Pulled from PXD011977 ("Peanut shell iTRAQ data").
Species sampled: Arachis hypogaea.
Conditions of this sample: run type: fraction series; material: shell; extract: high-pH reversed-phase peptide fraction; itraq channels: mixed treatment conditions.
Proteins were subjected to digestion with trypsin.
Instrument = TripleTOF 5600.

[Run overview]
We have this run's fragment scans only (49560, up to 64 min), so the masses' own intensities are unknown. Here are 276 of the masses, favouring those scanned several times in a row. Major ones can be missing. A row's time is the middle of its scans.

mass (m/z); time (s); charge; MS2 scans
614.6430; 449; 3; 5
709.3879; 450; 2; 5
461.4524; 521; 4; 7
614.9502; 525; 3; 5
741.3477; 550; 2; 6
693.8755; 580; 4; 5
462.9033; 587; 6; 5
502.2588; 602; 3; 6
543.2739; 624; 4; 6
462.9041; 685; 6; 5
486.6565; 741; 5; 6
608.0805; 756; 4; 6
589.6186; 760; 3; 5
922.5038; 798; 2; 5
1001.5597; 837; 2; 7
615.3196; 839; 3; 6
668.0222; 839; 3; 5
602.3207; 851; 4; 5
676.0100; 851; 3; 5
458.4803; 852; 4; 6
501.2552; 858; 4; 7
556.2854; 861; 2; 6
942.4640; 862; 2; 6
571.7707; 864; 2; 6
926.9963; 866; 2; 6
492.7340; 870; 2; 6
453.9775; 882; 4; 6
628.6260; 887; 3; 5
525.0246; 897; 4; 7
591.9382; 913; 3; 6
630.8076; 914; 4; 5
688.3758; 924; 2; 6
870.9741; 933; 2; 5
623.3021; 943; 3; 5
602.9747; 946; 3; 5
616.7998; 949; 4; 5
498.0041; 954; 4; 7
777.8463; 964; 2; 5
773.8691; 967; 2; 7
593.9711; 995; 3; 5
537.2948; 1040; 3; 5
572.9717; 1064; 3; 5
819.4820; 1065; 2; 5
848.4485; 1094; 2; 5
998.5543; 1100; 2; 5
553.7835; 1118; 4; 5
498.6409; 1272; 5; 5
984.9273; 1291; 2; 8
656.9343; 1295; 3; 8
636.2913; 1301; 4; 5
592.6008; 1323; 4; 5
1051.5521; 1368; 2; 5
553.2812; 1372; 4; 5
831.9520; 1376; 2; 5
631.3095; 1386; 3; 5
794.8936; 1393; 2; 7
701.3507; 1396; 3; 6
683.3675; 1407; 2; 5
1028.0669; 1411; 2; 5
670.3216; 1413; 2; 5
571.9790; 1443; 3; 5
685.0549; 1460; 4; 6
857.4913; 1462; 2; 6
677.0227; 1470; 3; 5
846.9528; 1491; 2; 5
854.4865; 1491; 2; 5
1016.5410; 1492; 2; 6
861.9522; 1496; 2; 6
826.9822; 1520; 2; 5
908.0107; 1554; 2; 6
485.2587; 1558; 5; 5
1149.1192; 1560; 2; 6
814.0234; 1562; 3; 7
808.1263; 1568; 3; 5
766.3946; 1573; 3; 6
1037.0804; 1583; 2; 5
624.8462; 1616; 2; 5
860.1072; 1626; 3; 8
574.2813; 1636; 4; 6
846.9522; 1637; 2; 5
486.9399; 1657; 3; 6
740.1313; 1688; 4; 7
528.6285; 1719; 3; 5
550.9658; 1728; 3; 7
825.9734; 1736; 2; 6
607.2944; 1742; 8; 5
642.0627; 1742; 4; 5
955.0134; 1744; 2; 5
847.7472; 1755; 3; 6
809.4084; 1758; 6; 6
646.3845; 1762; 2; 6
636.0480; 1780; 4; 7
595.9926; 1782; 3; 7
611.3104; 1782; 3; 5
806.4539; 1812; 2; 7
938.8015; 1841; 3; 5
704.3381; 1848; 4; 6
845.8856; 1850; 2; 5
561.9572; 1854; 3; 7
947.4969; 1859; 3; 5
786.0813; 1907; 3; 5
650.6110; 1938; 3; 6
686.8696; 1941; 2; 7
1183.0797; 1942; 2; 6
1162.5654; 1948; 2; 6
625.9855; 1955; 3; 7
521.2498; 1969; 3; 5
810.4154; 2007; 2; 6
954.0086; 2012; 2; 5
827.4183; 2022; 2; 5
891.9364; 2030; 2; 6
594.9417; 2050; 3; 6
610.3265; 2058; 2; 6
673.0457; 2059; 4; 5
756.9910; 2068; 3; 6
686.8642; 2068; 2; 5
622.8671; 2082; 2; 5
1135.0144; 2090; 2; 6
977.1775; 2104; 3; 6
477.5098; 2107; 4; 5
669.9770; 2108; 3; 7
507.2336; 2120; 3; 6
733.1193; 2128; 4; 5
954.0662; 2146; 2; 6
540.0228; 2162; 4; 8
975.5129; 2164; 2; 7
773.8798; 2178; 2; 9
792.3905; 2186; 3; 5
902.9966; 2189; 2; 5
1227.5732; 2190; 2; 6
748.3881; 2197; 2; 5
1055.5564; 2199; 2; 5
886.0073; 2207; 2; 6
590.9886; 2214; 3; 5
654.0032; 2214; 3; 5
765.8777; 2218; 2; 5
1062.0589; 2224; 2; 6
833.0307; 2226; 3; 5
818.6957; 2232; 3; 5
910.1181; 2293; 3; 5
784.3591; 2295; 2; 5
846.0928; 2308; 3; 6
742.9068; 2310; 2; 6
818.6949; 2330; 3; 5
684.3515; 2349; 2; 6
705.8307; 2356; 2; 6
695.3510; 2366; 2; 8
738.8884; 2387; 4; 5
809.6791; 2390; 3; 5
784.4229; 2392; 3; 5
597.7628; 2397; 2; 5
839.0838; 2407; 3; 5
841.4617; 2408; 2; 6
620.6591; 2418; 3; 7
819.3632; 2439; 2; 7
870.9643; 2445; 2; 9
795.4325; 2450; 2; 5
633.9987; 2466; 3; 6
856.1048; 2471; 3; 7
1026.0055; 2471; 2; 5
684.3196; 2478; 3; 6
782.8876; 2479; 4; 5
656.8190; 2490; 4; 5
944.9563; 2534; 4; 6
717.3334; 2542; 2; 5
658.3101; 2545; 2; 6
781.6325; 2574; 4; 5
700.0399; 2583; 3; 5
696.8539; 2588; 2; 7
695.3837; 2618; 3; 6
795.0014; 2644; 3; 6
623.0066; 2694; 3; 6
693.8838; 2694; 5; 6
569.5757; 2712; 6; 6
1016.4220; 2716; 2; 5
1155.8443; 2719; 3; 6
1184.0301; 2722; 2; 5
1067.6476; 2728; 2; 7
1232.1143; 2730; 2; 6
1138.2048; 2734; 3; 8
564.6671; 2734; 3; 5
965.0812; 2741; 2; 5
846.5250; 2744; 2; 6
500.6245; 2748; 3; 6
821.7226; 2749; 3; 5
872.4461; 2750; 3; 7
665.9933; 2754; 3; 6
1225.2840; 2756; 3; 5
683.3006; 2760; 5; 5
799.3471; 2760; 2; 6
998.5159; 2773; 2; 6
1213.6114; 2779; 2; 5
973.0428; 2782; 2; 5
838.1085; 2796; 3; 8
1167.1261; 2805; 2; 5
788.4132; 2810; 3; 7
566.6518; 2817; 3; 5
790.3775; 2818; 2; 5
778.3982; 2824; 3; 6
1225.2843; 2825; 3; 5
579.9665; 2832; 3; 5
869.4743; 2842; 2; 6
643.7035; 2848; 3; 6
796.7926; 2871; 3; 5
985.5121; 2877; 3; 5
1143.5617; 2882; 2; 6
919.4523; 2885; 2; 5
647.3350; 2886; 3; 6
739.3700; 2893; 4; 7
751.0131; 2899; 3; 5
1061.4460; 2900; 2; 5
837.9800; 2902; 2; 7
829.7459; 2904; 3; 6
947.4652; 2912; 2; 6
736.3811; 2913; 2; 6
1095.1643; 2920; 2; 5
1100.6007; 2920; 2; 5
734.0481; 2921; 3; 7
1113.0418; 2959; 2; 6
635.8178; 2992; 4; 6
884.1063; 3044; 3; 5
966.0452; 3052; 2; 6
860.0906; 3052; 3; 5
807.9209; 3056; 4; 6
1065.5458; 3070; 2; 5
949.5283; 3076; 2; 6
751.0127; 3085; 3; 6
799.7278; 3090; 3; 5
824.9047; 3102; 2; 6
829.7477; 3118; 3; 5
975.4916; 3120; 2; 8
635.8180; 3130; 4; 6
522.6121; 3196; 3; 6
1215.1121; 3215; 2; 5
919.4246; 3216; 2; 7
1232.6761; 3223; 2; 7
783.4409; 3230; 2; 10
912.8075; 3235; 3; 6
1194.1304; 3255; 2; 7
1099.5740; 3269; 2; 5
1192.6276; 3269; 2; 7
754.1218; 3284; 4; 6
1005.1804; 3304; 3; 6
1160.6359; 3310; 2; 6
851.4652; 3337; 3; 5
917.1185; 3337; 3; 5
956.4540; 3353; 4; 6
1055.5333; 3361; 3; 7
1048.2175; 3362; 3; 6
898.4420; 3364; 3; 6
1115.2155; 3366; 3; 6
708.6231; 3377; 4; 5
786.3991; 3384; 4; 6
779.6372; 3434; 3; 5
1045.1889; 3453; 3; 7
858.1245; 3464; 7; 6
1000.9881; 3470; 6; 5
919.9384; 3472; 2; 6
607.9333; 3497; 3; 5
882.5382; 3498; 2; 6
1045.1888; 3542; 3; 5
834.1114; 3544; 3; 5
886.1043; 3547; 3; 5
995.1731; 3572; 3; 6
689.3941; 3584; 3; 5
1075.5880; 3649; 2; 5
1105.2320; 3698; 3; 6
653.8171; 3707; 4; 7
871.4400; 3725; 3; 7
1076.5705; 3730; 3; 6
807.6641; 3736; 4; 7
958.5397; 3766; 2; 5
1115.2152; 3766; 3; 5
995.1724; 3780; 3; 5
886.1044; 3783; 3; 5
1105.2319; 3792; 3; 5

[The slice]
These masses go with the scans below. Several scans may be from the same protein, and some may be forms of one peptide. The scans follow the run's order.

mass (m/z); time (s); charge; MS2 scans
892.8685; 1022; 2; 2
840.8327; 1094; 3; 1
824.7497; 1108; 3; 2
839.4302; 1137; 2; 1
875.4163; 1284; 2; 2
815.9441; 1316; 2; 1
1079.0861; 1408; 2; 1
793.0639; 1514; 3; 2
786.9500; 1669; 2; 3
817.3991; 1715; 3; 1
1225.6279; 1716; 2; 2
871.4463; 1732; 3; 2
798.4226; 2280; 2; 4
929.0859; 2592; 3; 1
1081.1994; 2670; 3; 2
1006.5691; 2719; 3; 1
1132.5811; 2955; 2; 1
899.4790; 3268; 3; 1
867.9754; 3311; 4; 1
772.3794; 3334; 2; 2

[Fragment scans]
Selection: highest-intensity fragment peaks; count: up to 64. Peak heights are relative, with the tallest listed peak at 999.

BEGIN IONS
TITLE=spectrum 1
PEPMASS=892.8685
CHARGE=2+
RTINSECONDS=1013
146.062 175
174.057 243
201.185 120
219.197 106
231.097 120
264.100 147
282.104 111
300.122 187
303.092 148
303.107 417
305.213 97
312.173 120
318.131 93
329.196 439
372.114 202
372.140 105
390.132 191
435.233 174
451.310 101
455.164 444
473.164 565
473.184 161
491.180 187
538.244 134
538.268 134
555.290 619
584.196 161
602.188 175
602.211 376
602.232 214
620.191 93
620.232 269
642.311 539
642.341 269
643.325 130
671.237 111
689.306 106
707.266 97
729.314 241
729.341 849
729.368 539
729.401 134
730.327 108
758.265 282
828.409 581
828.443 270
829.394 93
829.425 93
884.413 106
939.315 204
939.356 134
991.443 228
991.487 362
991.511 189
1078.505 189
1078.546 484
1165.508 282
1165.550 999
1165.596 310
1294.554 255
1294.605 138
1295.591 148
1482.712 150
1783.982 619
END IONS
Peak assignments:
m/z 146.062: a1
m/z 174.057: b1
m/z 231.097: TE internal
m/z 300.122: EST-H2O internal
m/z 303.107: b2
m/z 312.173: y3-NH3
m/z 318.131: EST internal
m/z 329.196: y3
m/z 372.114: b3-H2O
m/z 390.132: b3
m/z 473.164: b4-H2O
m/z 491.180: b4
m/z 538.268: y5-NH3
m/z 555.290: y5
m/z 602.211: b5-H2O
m/z 620.232: b5
m/z 642.311: y6
m/z 643.325: y6 13C
m/z 689.306: y13-H2O^2
m/z 707.266: b6
m/z 729.341: y7
m/z 828.409: y8
m/z 829.425: y8 13C
m/z 939.356: b8-H2O
m/z 991.487: y9
m/z 1078.505: y10
m/z 1165.550: y11
m/z 1294.605: y12
m/z 1295.591: y12 13C
m/z 1482.712: y14
Shortlist:
1. (ac)-MESTESSYVSSPEGPR	99%
Source protein: K Homology domain-containing protein (Ahy_A09g042730, A0A444XRP0)

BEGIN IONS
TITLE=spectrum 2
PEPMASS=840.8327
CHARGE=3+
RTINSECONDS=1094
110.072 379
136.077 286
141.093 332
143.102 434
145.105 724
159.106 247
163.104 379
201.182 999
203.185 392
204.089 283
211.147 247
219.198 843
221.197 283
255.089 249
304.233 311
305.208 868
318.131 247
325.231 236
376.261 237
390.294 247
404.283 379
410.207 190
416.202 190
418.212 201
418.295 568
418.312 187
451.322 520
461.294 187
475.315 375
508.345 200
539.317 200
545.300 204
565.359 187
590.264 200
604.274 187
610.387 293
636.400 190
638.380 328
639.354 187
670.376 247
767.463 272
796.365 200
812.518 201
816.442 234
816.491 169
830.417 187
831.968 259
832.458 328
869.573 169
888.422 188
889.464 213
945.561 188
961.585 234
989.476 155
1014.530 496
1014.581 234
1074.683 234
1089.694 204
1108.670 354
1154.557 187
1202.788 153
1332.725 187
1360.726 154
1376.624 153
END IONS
Peak assignments:
m/z 110.072: immonium H
m/z 136.077: immonium Y
m/z 305.208: cleaved tag
m/z 390.294: a1
m/z 418.295: b1
m/z 451.322: y1
m/z 475.315: b2
m/z 508.345: y2
m/z 565.359: y3
m/z 610.387: a3
m/z 638.380: b3
m/z 816.442: y6
m/z 961.585: b6
m/z 1014.581: y8
m/z 1074.683: b7
Shortlist:
1. (itraq8)-IGYPILIK(itraq8)PTHGGGGK(itraq8)	99%
Source protein: Methylcrotonoyl-CoA carboxylase subunit alpha (Ahy_A02g008765, A0A445EFE9)

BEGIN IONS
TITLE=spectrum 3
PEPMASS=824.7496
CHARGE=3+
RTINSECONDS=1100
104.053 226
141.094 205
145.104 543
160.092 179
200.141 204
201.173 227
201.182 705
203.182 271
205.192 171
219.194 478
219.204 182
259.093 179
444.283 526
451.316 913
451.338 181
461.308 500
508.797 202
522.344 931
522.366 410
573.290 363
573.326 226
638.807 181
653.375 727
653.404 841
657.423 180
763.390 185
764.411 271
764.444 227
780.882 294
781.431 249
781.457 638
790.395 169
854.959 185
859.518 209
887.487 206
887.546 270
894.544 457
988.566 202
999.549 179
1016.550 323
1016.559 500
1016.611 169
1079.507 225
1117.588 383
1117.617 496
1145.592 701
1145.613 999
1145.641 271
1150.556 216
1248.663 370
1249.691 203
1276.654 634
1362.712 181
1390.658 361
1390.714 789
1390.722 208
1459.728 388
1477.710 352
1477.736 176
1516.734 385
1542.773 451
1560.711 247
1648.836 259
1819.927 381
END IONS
Peak assignments:
m/z 104.053: immonium M
m/z 259.093: EE internal
m/z 444.283: b5^2
m/z 451.316: y1
m/z 461.308: b1
m/z 508.797: b6^2
m/z 522.366: y2
m/z 573.326: b7^2
m/z 638.807: b8^2
m/z 653.404: y3
m/z 657.423: b3
m/z 764.444: y4-NH3
m/z 780.882: b11-H2O^2
m/z 781.457: y4
m/z 887.546: b5
m/z 894.544: y5
m/z 988.566: a6
m/z 999.549: b6-NH3
m/z 1016.559: b6
m/z 1117.617: a7
m/z 1145.613: b7
m/z 1248.663: a8
m/z 1276.654: b8
m/z 1362.712: a9
m/z 1390.714: b9
m/z 1459.728: b10-H2O
m/z 1477.736: b10
m/z 1560.711: b11-H2O
m/z 1819.927: b13
Shortlist:
1. (itraq8)-RPVTEEEMNSTLQMAK(itraq8)	99%
Source protein: B3 domain-containing protein (Ahy_B06g086045, A0A444YWI1)

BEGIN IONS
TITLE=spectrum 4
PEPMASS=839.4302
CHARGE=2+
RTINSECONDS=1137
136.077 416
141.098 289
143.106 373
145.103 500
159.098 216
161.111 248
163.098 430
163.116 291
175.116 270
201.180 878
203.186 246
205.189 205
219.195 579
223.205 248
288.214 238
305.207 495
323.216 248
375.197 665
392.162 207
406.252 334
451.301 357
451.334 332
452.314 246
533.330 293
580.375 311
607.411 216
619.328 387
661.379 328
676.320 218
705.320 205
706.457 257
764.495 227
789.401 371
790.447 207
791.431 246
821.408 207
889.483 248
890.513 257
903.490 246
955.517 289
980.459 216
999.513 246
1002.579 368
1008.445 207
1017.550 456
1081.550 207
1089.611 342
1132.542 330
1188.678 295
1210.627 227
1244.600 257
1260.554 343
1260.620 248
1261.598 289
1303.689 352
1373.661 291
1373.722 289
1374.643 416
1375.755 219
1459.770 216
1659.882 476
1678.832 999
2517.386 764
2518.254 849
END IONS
Peak assignments:
m/z 175.116: y1
m/z 305.207: cleaved tag
m/z 375.197: y3
m/z 661.379: b3
m/z 676.320: y6
m/z 789.401: y7
m/z 790.447: b4
m/z 889.483: b5
m/z 999.513: y9-H2O
m/z 1002.579: b6
m/z 1017.550: y9
m/z 1132.542: y10
m/z 1188.678: b8
m/z 1260.620: y11
m/z 1303.689: b9
Shortlist:
1. (itraq8)-IQDEVIVSDAER	99%
Source protein: Nucleoporin Nup54 alpha-helical domain-containing protein (Ahy_A03g010176, A0A445DLE3)

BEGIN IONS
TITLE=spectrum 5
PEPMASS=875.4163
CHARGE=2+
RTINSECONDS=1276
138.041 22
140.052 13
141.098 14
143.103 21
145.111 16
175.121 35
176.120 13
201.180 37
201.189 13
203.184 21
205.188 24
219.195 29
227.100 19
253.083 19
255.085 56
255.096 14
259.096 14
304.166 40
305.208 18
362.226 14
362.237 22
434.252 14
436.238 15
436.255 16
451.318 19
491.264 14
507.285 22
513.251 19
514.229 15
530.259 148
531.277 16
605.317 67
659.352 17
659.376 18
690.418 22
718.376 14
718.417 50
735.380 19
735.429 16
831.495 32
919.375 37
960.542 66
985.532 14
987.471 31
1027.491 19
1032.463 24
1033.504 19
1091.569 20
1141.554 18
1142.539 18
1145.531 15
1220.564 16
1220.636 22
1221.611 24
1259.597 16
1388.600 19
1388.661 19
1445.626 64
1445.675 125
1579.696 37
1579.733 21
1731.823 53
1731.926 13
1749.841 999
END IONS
Peak assignments:
m/z 175.121: y1
m/z 304.166: y2
m/z 362.237: b1
m/z 491.264: b2
m/z 513.251: y4-NH3
m/z 530.259: y4
m/z 605.317: b3
m/z 690.418: a4
m/z 718.417: b4
m/z 831.495: b5
m/z 919.375: y7
m/z 960.542: b6
m/z 1032.463: y8
m/z 1091.569: b7
m/z 1145.531: y9
m/z 1220.636: b8
m/z 1259.597: y10
m/z 1388.661: y11
Shortlist:
1. (itraq8)-GENLLEMEPEER	99%
Source protein: ABC transporter domain-containing protein (Ahy_B03g064546, A0A444ZZT3)

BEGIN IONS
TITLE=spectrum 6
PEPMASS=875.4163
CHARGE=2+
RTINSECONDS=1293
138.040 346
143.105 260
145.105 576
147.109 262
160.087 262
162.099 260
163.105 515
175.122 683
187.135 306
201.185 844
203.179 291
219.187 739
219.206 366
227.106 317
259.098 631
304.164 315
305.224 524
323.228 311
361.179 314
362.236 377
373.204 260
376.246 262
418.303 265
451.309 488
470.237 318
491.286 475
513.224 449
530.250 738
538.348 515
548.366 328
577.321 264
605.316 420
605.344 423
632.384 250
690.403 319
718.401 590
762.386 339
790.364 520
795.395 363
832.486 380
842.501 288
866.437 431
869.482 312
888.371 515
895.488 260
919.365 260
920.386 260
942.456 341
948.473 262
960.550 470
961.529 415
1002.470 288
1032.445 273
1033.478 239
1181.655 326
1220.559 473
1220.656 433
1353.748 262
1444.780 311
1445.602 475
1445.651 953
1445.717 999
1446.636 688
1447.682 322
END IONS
Same precursor as scan 5 and at about the same time. Recurring here: that scan's b4, b6, b8, y1, y2, y4, y7 and y8.
Peak assignments:
m/z 175.122: y1
m/z 304.164: y2
m/z 362.236: b1
m/z 491.286: b2
m/z 513.224: y4-NH3
m/z 530.250: y4
m/z 577.321: a3
m/z 605.316: b3
m/z 690.403: a4
m/z 718.401: b4
m/z 790.364: y6
m/z 866.437: parent-H2O^2
m/z 919.365: y7
m/z 960.550: b6
m/z 1032.445: y8
m/z 1220.656: b8
Shortlist:
1. (itraq8)-GENLLEMEPEER	99%
Source protein: ABC transporter domain-containing protein (Ahy_B03g064546, A0A444ZZT3)

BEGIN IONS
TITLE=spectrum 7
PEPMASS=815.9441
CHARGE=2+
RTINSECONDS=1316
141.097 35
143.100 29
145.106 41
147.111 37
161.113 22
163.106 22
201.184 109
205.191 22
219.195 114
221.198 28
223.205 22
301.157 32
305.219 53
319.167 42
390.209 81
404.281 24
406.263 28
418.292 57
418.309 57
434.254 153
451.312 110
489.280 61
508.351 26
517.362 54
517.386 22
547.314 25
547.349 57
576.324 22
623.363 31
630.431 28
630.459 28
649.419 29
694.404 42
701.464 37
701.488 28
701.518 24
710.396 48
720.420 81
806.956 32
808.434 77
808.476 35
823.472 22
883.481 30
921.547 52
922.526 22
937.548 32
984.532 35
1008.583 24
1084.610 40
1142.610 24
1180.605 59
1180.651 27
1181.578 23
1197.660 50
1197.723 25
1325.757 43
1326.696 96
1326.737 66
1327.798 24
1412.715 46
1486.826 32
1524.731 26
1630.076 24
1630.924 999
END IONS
Peak assignments:
m/z 406.263: a1
m/z 434.254: b1
m/z 451.312: y1
m/z 547.349: b2
m/z 623.363: y3
m/z 694.404: b3
m/z 710.396: y4
m/z 806.956: parent-H2O^2
m/z 808.434: b4
m/z 823.472: y5
m/z 921.547: b5
m/z 937.548: y6
m/z 1008.583: b6
m/z 1084.610: y7
m/z 1180.605: b8
m/z 1180.651: y8-NH3
m/z 1197.660: y8
m/z 1630.924: parent
Shortlist:
1. (itraq8)-EIFNISGDK(itraq8)	99%
Source protein: NAD-dependent epimerase/dehydratase domain-containing protein (Ahy_A02g009633, A0A445EHL4)

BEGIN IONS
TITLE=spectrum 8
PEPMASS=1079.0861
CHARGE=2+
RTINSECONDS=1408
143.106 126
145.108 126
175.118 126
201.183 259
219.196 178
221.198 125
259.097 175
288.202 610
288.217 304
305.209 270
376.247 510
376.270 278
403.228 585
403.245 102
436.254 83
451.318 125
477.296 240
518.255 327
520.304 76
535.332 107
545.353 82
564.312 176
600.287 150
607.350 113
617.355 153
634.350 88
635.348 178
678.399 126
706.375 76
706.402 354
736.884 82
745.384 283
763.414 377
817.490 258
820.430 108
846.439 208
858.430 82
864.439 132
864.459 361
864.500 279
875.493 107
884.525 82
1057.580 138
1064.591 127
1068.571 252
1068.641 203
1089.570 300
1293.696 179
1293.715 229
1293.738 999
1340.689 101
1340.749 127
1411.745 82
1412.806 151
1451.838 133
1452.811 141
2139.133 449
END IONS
Peak assignments:
m/z 175.118: y1
m/z 288.202: y2
m/z 305.209: cleaved tag
m/z 376.247: b1
m/z 403.228: y3
m/z 436.254: PQPL internal
m/z 477.296: b2
m/z 518.255: y4
m/z 564.312: b3
m/z 600.287: y5-NH3
m/z 617.355: b4-H2O
m/z 635.348: b4
m/z 678.399: a5
m/z 706.402: b5
m/z 745.384: y6
m/z 763.414: b6
m/z 846.439: b7-H2O
m/z 864.459: b7
m/z 1068.571: y9
m/z 1089.570: b9
m/z 1293.715: y11
m/z 1412.806: b12
Shortlist:
1. (itraq8)-ATSAAGTPQPLLQVN(deam)DLR	99%
Source protein: ABC transporter domain-containing protein (Ahy_B03g064546, A0A444ZZT3)

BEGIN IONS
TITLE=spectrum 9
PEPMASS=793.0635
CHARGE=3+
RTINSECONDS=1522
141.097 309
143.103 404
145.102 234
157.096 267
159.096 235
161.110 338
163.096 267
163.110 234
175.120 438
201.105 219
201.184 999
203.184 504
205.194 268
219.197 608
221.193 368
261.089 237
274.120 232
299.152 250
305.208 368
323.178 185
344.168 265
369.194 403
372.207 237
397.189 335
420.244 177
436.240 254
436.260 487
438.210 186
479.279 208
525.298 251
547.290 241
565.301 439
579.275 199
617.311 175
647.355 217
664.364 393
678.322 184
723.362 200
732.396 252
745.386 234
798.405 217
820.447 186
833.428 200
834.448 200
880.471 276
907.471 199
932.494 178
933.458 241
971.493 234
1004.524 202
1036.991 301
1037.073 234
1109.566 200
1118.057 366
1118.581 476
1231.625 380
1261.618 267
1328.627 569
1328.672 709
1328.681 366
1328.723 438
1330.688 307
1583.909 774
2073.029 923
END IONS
Peak assignments:
m/z 175.120: y1
m/z 305.208: cleaved tag
m/z 344.168: y2-NH3
m/z 397.189: PPMA internal
m/z 436.260: b1
m/z 479.279: QRPP internal
m/z 525.298: b6^2
m/z 547.290: y4
m/z 565.301: b2
m/z 664.364: b3
m/z 723.362: b10^2
m/z 732.396: y6
m/z 798.405: y14-NH3^2
m/z 833.428: y7
m/z 880.471: b13^2
m/z 907.471: b14-NH3^2
m/z 932.494: y8
m/z 971.493: y17^2
m/z 1231.625: y11
m/z 1328.681: y12
Shortlist:
1. (itraq8)-MEVTQRPPMAVTNAVSWR	99%
Source protein: MHD domain-containing protein (Ahy_A03g011140, A0A445DPR4)

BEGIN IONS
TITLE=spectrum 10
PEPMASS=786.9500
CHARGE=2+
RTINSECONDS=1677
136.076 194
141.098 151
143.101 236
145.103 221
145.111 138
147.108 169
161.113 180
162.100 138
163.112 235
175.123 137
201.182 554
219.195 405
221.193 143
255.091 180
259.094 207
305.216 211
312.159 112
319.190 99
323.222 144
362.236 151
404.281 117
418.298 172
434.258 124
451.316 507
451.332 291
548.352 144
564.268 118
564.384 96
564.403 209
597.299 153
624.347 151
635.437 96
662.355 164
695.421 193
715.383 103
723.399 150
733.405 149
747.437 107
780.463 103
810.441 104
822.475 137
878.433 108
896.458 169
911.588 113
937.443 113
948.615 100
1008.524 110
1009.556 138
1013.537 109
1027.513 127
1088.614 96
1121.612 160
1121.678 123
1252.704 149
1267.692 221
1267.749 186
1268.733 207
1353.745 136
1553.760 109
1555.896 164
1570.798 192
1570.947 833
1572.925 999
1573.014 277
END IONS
Peak assignments:
m/z 305.216: cleaved tag
m/z 362.236: b1
m/z 451.316: y1
m/z 564.403: y2
m/z 624.347: b3
m/z 635.437: y3
m/z 723.399: b4
m/z 822.475: b5
m/z 948.615: y6
m/z 1008.524: b7
m/z 1121.612: b8
Shortlist:
1. (itraq8)-GFDVVDAIK(itraq8) with an M+1 precursor	90%
Source protein: Peroxidase (Ahy_B07g087267, A0A444YBL7)

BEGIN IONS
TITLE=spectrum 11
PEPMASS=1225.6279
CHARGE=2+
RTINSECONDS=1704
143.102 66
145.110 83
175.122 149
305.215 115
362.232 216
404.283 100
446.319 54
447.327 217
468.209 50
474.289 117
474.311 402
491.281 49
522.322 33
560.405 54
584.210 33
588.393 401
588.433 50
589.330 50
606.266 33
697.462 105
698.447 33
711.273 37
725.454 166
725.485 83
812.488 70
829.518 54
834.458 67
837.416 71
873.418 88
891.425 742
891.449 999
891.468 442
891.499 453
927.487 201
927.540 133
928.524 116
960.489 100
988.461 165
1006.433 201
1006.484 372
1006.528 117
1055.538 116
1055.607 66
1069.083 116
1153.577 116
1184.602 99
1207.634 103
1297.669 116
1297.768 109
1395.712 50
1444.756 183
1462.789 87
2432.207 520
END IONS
Peak assignments:
m/z 175.122: y1
m/z 305.215: cleaved tag
m/z 362.232: b1
m/z 447.327: a2
m/z 474.311: y4
m/z 560.405: a3
m/z 588.393: b3
m/z 589.330: y5
m/z 697.462: a4
m/z 725.454: b4
m/z 812.488: b5
m/z 834.458: y8
m/z 837.416: b13^2
m/z 873.418: y9-H2O
m/z 891.449: y9
m/z 927.540: b6
m/z 988.461: y18^2
m/z 1006.484: y10
m/z 1055.607: b7
m/z 1153.577: y11
m/z 1184.602: b8
m/z 1297.669: b9
m/z 1395.712: y13
m/z 1444.756: b10
Shortlist:
1. (itraq8)-GLLHSDQELFN(deam)GGSTDSLVR	90%
Source protein: Peroxidase (Ahy_B07g087267, A0A444YBL7)

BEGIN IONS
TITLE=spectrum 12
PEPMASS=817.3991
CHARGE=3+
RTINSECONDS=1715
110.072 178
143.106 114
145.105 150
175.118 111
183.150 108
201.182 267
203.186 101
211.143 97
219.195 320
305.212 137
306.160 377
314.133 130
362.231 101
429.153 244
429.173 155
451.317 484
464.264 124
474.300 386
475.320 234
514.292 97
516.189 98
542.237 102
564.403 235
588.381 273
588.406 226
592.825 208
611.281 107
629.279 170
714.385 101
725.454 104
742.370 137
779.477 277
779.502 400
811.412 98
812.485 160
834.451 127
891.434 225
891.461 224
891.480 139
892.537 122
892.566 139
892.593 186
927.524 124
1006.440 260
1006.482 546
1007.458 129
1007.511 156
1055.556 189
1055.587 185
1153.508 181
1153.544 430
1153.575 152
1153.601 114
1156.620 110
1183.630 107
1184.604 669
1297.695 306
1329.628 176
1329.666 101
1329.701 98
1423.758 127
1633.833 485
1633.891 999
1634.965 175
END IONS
Same neutral mass as scan 11, at another charge and at about the same time. Shared peaks include scan 11's b7, b8, b9, y1, y4, y8, y9 and y10.
Peak assignments:
m/z 110.072: immonium H
m/z 175.118: y1
m/z 305.212: cleaved tag
m/z 362.231: b1
m/z 464.264: b6^2
m/z 474.300: y4
m/z 475.320: b2
m/z 588.406: b3
m/z 592.825: b8^2
m/z 714.385: b10-NH3^2
m/z 725.454: b4
m/z 811.412: parent-H2O^3
m/z 812.485: b5
m/z 834.451: y8
m/z 891.461: y9
m/z 927.524: b6
m/z 1006.482: y10
m/z 1055.587: b7
m/z 1153.544: y11
m/z 1156.620: a8
m/z 1184.604: b8
m/z 1297.695: b9
Shortlist:
1. (itraq8)-GLLHSDQELFN(deam)GGSTDSLVR	99%
Source protein: Peroxidase (Ahy_B07g087267, A0A444YBL7)

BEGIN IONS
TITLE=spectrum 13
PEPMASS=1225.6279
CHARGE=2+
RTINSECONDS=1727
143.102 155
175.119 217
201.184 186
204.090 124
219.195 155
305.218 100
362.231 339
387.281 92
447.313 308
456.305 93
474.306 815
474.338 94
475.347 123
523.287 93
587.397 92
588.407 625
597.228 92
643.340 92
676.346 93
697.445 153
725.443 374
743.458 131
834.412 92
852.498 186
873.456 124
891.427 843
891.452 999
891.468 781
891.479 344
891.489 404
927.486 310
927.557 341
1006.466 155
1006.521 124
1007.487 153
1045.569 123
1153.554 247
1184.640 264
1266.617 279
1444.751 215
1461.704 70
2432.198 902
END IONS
Same precursor as scan 11 and at about the same time. Recurring here: scan 11's b1, b4, b10, y1, y4, y9, y10 and y11.
Peak assignments:
m/z 175.119: y1
m/z 362.231: b1
m/z 387.281: y3
m/z 447.313: a2
m/z 456.305: y4-H2O
m/z 474.306: y4
m/z 588.407: b3
m/z 725.443: b4
m/z 834.412: y8
m/z 873.456: y9-H2O
m/z 891.452: y9
m/z 927.486: b6
m/z 1006.466: y10
m/z 1007.487: y10 13C
m/z 1153.554: y11
m/z 1184.640: b8
m/z 1266.617: y12
m/z 1444.751: b10
Shortlist:
1. (itraq8)-GLLHSDQELFN(deam)GGSTDSLVR	90%
Source protein: Peroxidase (Ahy_B07g087267, A0A444YBL7)

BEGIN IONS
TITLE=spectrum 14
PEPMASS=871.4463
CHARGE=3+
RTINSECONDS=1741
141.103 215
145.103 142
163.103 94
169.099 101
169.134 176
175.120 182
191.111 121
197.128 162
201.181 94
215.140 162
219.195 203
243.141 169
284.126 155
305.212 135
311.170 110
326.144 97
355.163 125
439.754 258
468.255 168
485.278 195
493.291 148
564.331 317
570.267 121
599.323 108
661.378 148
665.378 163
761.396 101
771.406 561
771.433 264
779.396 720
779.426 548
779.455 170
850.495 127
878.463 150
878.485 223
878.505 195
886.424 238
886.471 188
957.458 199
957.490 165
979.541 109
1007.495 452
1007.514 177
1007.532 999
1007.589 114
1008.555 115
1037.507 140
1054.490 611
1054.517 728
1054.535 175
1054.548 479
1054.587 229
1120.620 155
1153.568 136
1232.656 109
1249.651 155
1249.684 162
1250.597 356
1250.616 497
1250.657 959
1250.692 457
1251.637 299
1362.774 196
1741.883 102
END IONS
Peak assignments:
m/z 175.120: y1
m/z 243.141: y4^2
m/z 284.126: PAD internal
m/z 305.212: cleaved tag
m/z 311.170: PNV internal
m/z 326.144: NPN internal
m/z 355.163: PADA internal
m/z 468.255: y4-NH3
m/z 485.278: y4
m/z 493.291: b2
m/z 564.331: b3
m/z 599.323: y5
m/z 665.378: b4
m/z 761.396: b5-H2O
m/z 771.406: y7
m/z 779.426: b5
m/z 850.495: a6
m/z 878.485: b6
m/z 886.424: y8
m/z 957.490: y9
m/z 979.541: a7
m/z 1007.532: b7
m/z 1037.507: y10-NH3
m/z 1054.535: y10
m/z 1120.620: b8
m/z 1153.568: y11
m/z 1232.656: b9-NH3
m/z 1249.651: b9
m/z 1250.657: y12
m/z 1362.774: b10
Shortlist:
1. (itraq8)-STATNVEIELPVPADATNPNVR	99%
Source protein: MHD domain-containing protein (Ahy_A03g011140, A0A445DPR4)

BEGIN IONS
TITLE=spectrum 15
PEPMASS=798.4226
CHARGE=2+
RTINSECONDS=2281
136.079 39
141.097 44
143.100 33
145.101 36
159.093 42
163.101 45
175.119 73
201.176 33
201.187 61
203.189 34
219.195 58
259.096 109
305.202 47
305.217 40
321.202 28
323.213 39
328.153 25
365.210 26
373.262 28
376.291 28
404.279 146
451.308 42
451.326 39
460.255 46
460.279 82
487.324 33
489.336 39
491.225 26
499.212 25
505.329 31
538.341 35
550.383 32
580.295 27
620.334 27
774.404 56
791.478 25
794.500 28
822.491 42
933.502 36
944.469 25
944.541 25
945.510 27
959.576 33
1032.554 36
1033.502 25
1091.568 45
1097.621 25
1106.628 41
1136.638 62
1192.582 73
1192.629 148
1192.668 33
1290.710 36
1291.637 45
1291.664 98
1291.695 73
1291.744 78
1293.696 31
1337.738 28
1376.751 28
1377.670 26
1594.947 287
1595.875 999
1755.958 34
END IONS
Peak assignments:
m/z 159.093: immonium W
m/z 175.119: y1
m/z 305.217: cleaved tag
m/z 376.291: a1
m/z 404.279: b1
m/z 460.255: y3
m/z 487.324: b2-H2O
m/z 505.329: b2
m/z 774.404: y7
m/z 794.500: a5
m/z 822.491: b5
m/z 944.469: y9
m/z 1091.568: y10
m/z 1136.638: b9
m/z 1192.629: y11
m/z 1595.875: parent
Shortlist:
1. (itraq8)-VTFGLAAGDWVR	99%
Source protein: Protein kinase domain-containing protein (Ahy_A06g030454, A0A445CW92)

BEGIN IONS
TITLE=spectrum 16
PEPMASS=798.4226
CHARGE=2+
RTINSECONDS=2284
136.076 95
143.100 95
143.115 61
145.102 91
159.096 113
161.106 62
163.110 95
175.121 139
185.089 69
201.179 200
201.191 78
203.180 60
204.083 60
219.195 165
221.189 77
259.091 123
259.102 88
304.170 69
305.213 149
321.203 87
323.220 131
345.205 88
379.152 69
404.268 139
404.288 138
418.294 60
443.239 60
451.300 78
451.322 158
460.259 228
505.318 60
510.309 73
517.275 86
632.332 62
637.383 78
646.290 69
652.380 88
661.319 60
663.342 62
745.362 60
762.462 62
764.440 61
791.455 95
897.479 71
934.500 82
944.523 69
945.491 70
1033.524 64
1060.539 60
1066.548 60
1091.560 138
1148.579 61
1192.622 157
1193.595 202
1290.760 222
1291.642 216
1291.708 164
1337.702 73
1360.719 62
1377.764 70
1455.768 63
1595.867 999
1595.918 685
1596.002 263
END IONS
Same precursor as scan 15 and at about the same time. Recurring here: that scan's b1, b2, y1, y3, y10 and y11.
Peak assignments:
m/z 159.096: immonium W
m/z 175.121: y1
m/z 305.213: cleaved tag
m/z 404.288: b1
m/z 443.239: y3-NH3
m/z 460.259: y3
m/z 505.318: b2
m/z 632.332: y5
m/z 652.380: b3
m/z 944.523: y9
m/z 1091.560: y10
m/z 1192.622: y11
m/z 1595.918: parent
Shortlist:
1. (itraq8)-VTFGLAAGDWVR	90%
Source protein: Protein kinase domain-containing protein (Ahy_A06g030454, A0A445CW92)

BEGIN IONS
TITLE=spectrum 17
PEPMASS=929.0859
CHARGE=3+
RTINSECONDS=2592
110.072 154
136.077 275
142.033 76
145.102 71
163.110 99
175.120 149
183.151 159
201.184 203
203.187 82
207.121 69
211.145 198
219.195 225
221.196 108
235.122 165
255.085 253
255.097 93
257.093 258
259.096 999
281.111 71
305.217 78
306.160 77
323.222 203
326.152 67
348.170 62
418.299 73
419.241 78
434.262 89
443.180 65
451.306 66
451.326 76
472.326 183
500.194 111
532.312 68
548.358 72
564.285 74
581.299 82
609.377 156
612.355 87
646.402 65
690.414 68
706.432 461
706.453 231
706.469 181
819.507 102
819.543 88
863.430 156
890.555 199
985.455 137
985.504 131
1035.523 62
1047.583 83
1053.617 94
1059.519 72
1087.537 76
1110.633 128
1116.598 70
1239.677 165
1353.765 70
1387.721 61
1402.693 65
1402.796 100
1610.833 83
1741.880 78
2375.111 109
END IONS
Peak assignments:
m/z 281.111: y2
m/z 434.262: b1
m/z 612.355: b5^2
m/z 863.430: b9^2
m/z 985.455: b11^2
m/z 1610.833: b8
Shortlist:
1. (itraq8)-EEK(itraq8)VEEEEDEDFGMSLFD	90%
Source protein: 60S acidic ribosomal protein P3 (Ahy_A03g010636, A0A445DN04)

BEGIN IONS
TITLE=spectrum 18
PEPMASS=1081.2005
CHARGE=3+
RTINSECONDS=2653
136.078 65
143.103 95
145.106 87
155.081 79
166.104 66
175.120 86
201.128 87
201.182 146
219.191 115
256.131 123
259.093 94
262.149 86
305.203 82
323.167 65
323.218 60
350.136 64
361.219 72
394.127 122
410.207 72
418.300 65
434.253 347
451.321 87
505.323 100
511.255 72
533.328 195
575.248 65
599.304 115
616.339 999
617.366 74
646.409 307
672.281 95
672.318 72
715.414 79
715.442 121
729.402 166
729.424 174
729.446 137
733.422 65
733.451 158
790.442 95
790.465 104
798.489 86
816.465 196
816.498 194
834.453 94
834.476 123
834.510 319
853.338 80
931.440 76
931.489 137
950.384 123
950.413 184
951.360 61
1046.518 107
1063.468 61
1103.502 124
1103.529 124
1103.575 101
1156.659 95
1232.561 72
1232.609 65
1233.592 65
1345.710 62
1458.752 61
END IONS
Peak assignments:
m/z 136.078: immonium Y
m/z 155.081: PG internal
m/z 175.120: y1
m/z 201.128: IS internal
m/z 256.131: PGT internal
m/z 262.149: y2
m/z 323.167: PPGA internal
m/z 350.136: SFD internal
m/z 361.219: y3
m/z 394.127: DYD internal
m/z 410.207: PPGAS internal
m/z 434.253: b1
m/z 505.323: a2
m/z 533.328: b2
m/z 575.248: PGASFD internal
m/z 599.304: y6-NH3
m/z 616.339: y6
m/z 646.409: b3
m/z 715.442: b4-H2O
m/z 729.424: y7
m/z 733.451: b4
m/z 816.465: b5-H2O
m/z 834.476: b5
m/z 931.489: y9
m/z 1046.518: y10
m/z 1103.529: y11
m/z 1156.659: b9
m/z 1232.561: y12
m/z 1345.710: y13
m/z 1458.752: y14
Shortlist:
1. (itraq8)-EVISTPPGASFDYDLLEGDSDIPGTVSR	99%
Source protein: Protein kinase domain-containing protein (Ahy_A06g030454, A0A445CW92)

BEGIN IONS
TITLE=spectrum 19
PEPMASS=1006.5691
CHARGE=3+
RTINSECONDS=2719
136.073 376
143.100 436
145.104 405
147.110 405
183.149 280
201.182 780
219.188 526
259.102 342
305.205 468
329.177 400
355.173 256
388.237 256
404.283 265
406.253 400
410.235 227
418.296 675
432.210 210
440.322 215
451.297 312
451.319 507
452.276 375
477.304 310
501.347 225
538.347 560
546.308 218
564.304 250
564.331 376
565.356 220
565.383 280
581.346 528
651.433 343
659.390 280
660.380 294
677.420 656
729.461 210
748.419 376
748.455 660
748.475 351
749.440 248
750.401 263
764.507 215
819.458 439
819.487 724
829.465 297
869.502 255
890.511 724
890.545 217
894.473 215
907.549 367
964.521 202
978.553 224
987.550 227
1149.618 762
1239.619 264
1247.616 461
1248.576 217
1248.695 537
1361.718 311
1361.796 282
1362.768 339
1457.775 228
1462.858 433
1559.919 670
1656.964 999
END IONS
Peak assignments:
m/z 329.177: LSQ internal
m/z 406.253: b1
m/z 451.319: y1
m/z 477.304: b2
m/z 538.347: y2
m/z 546.308: b3-H2O
m/z 564.331: b3
m/z 651.433: y3
m/z 659.390: b4-H2O
m/z 677.420: b4
m/z 748.455: b5
m/z 764.507: y4
m/z 819.487: b6
m/z 890.511: b7
m/z 987.550: b8-H2O
m/z 1149.618: b10
m/z 1248.695: b11
m/z 1361.796: b12
m/z 1462.858: y11
m/z 1559.919: y12
m/z 1656.964: y13
Shortlist:
1. (itraq8)-TASLAAAN(deam)SGVLPPPTATLSQLISK(itraq8)	90%
Source protein: Peroxidase (Ahy_B07g087267, A0A444YBL7)

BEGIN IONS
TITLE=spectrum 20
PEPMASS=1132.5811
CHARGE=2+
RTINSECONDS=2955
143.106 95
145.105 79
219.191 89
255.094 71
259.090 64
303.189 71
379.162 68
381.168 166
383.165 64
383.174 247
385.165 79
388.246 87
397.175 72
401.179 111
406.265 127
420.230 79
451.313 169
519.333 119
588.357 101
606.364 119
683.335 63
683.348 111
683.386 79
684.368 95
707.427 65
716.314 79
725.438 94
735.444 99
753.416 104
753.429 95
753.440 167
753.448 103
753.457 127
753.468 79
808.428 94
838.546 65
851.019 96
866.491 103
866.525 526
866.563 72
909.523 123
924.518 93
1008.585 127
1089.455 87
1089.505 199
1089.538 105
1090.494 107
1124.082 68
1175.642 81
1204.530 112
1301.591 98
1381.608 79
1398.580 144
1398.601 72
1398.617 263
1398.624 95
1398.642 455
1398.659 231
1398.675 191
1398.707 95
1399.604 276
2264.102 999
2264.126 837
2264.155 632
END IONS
Peak assignments:
m/z 406.265: b1
m/z 519.333: b2
m/z 588.357: b3-H2O
m/z 606.364: b3
m/z 683.348: y5
m/z 735.444: b4-H2O
m/z 753.448: b4
m/z 838.546: a5
m/z 866.525: b5
m/z 1089.505: y9
m/z 1090.494: y9 13C
m/z 1124.082: parent-NH3^2
m/z 1175.642: b8
m/z 1204.530: y10
m/z 1301.591: y11
m/z 1381.608: y12-NH3
m/z 1398.642: y12
m/z 2264.155: parent
Shortlist:
1. (itraq8)-TISFIPPDGSFDLMTYR	99%
Source protein: MHD domain-containing protein (Ahy_A03g011140, A0A445DPR4)

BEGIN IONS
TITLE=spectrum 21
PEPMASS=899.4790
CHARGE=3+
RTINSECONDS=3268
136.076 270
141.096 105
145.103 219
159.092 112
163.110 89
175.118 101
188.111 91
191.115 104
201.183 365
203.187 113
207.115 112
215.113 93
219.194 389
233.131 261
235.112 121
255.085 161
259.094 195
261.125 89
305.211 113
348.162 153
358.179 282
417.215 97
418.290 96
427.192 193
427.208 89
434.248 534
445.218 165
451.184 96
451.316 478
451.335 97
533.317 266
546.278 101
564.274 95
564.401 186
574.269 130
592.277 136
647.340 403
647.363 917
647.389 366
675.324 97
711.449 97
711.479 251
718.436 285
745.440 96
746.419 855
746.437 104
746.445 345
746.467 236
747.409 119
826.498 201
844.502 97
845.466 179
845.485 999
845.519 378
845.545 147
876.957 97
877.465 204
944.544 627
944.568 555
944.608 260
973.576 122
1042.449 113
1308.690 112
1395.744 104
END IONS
Peak assignments:
m/z 136.076: immonium Y
m/z 305.211: cleaved tag
m/z 358.179: PPY internal
m/z 434.248: b1
m/z 451.184: TSFD internal
m/z 451.316: y1
m/z 533.317: b2
m/z 564.401: y2
m/z 592.277: PPYSF internal
m/z 647.363: b3
m/z 711.479: y3
m/z 718.436: a4
m/z 746.437: b4
m/z 826.498: y4
m/z 845.519: b5
m/z 876.957: y12^2
m/z 944.568: b6
m/z 973.576: y5
m/z 1308.690: y8
m/z 1395.744: y9
Shortlist:
1. (itraq8)-EVNVVVPPYSFTSFDFLK(itraq8)	99%
Source protein: non-reducing end alpha-L-arabinofuranosidase (Ahy_A06g028806, A0A445CRN7)

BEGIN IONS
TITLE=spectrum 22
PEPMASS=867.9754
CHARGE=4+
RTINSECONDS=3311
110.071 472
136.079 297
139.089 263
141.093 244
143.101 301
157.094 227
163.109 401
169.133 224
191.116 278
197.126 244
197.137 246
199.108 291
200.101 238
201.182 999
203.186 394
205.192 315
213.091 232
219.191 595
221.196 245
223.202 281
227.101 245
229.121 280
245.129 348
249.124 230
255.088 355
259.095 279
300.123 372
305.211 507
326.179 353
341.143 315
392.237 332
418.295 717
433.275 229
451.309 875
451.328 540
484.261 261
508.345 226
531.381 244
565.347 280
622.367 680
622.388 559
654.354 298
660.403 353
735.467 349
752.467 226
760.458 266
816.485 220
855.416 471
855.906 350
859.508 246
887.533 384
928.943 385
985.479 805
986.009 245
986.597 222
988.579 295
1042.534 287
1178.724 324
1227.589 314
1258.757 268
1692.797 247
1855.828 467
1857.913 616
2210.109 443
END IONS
Peak assignments:
m/z 110.071: immonium H
m/z 305.211: cleaved tag
m/z 418.295: b1
m/z 451.309: y1
m/z 508.345: y2
m/z 531.381: b2
m/z 622.367: y3-NH3
m/z 752.467: y4
m/z 1258.757: b9
Shortlist:
1. (itraq8)-ILESGVEILHGVNLTVNEGEVHAIMGK(itraq8) with an M+2 precursor	60%
2. (itraq8)-ILESGVEILHGVN(deam)LTVNEGEVHAIMGK(itraq8) with an M+1 precursor	15%
3. (itraq8)-ILESGVEILHGVNLTVN(deam)EGEVHAIMGK(itraq8) with an M+1 precursor	10%
Either deamidation, or the instrument picked a heavier isotope.
Source protein: ABC transporter domain-containing protein (Ahy_B03g064546, A0A444ZZT3)

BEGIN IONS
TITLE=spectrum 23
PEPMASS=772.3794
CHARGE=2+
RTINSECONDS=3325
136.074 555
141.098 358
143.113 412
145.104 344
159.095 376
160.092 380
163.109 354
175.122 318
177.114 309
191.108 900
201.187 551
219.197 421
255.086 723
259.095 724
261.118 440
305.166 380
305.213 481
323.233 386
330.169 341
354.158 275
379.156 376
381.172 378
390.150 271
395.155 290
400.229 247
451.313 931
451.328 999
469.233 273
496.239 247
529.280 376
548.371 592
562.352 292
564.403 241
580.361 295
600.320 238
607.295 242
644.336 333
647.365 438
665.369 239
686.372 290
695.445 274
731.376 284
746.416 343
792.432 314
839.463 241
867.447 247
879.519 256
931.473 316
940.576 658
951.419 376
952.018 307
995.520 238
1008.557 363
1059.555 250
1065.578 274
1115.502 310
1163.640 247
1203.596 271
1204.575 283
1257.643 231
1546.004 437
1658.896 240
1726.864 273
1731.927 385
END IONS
Peak assignments: none made
Shortlist: no reliable match

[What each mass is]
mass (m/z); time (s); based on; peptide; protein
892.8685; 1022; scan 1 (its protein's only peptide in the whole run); (ac)-MESTESSYVSSPEGPR; K Homology domain-containing protein (A0A444XRP0) (rests on one peptide)
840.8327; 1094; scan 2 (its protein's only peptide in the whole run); (itraq8)-IGYPILIK(itraq8)PTHGGGGK(itraq8); Methylcrotonoyl-CoA carboxylase subunit alpha (A0A445EFE9) (rests on one peptide)
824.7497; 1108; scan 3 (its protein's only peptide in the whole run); (itraq8)-RPVTEEEMNSTLQMAK(itraq8); B3 domain-containing protein (A0A444YWI1) (rests on one peptide)
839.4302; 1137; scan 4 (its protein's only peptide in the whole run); (itraq8)-IQDEVIVSDAER; Nucleoporin Nup54 alpha-helical domain-containing protein (A0A445DLE3) (rests on one peptide)
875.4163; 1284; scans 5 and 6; (itraq8)-GENLLEMEPEER; ABC transporter domain-containing protein (A0A444ZZT3)
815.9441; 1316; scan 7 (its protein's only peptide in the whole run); (itraq8)-EIFNISGDK(itraq8); NAD-dependent epimerase/dehydratase domain-containing protein (A0A445EHL4) (rests on one peptide)
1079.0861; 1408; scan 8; (itraq8)-ATSAAGTPQPLLQVN(deam)DLR; ABC transporter domain-containing protein (A0A444ZZT3)
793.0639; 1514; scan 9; (itraq8)-MEVTQRPPMAVTNAVSWR; MHD domain-containing protein (A0A445DPR4)
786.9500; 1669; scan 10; (itraq8)-GFDVVDAIK(itraq8) with an M+1 precursor; Peroxidase (A0A444YBL7)
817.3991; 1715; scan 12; (itraq8)-GLLHSDQELFN(deam)GGSTDSLVR; Peroxidase (A0A444YBL7)
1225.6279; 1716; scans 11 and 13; (itraq8)-GLLHSDQELFN(deam)GGSTDSLVR; Peroxidase (A0A444YBL7)
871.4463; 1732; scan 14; (itraq8)-STATNVEIELPVPADATNPNVR; MHD domain-containing protein (A0A445DPR4)
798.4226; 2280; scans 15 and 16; (itraq8)-VTFGLAAGDWVR; Protein kinase domain-containing protein (A0A445CW92)
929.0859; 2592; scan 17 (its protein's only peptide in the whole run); (itraq8)-EEK(itraq8)VEEEEDEDFGMSLFD; 60S acidic ribosomal protein P3 (A0A445DN04) (rests on one peptide)
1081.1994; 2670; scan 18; (itraq8)-EVISTPPGASFDYDLLEGDSDIPGTVSR; Protein kinase domain-containing protein (A0A445CW92)
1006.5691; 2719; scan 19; (itraq8)-TASLAAAN(deam)SGVLPPPTATLSQLISK(itraq8); Peroxidase (A0A444YBL7)
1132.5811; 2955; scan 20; (itraq8)-TISFIPPDGSFDLMTYR; MHD domain-containing protein (A0A445DPR4)
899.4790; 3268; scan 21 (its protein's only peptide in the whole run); (itraq8)-EVNVVVPPYSFTSFDFLK(itraq8); non-reducing end alpha-L-arabinofuranosidase (A0A445CRN7) (rests on one peptide)
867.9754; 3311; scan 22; (itraq8)-ILESGVEILHGVNLTVNEGEVHAIMGK(itraq8) with an M+2 precursor (uncertain); ABC transporter domain-containing protein (A0A444ZZT3)
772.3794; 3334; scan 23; no label; -

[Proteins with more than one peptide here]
- Scans 5, 6, 8 and 22: 3 peptides of ABC transporter domain-containing protein (Ahy_B03g064546, A0A444ZZT3). These scans cover residues 133-150, 153-179 and 208-219 of its 392 residues.
- Scans 9, 14 and 20: 3 peptides of MHD domain-containing protein (Ahy_A03g011140, A0A445DPR4). These scans cover residues 184-201, 294-310 and 347-368 of its 467 residues.
- Scans 10, 11, 12, 13 and 19: 3 peptides of Peroxidase (Ahy_B07g087267, A0A444YBL7). These scans cover residues 100-108, 152-176 and 262-281 of its 322 residues.
- Scans 15, 16 and 18: 2 peptides of Protein kinase domain-containing protein (Ahy_A06g030454, A0A445CW92). These scans cover residues 4-31 and 406-417 of its 634 residues.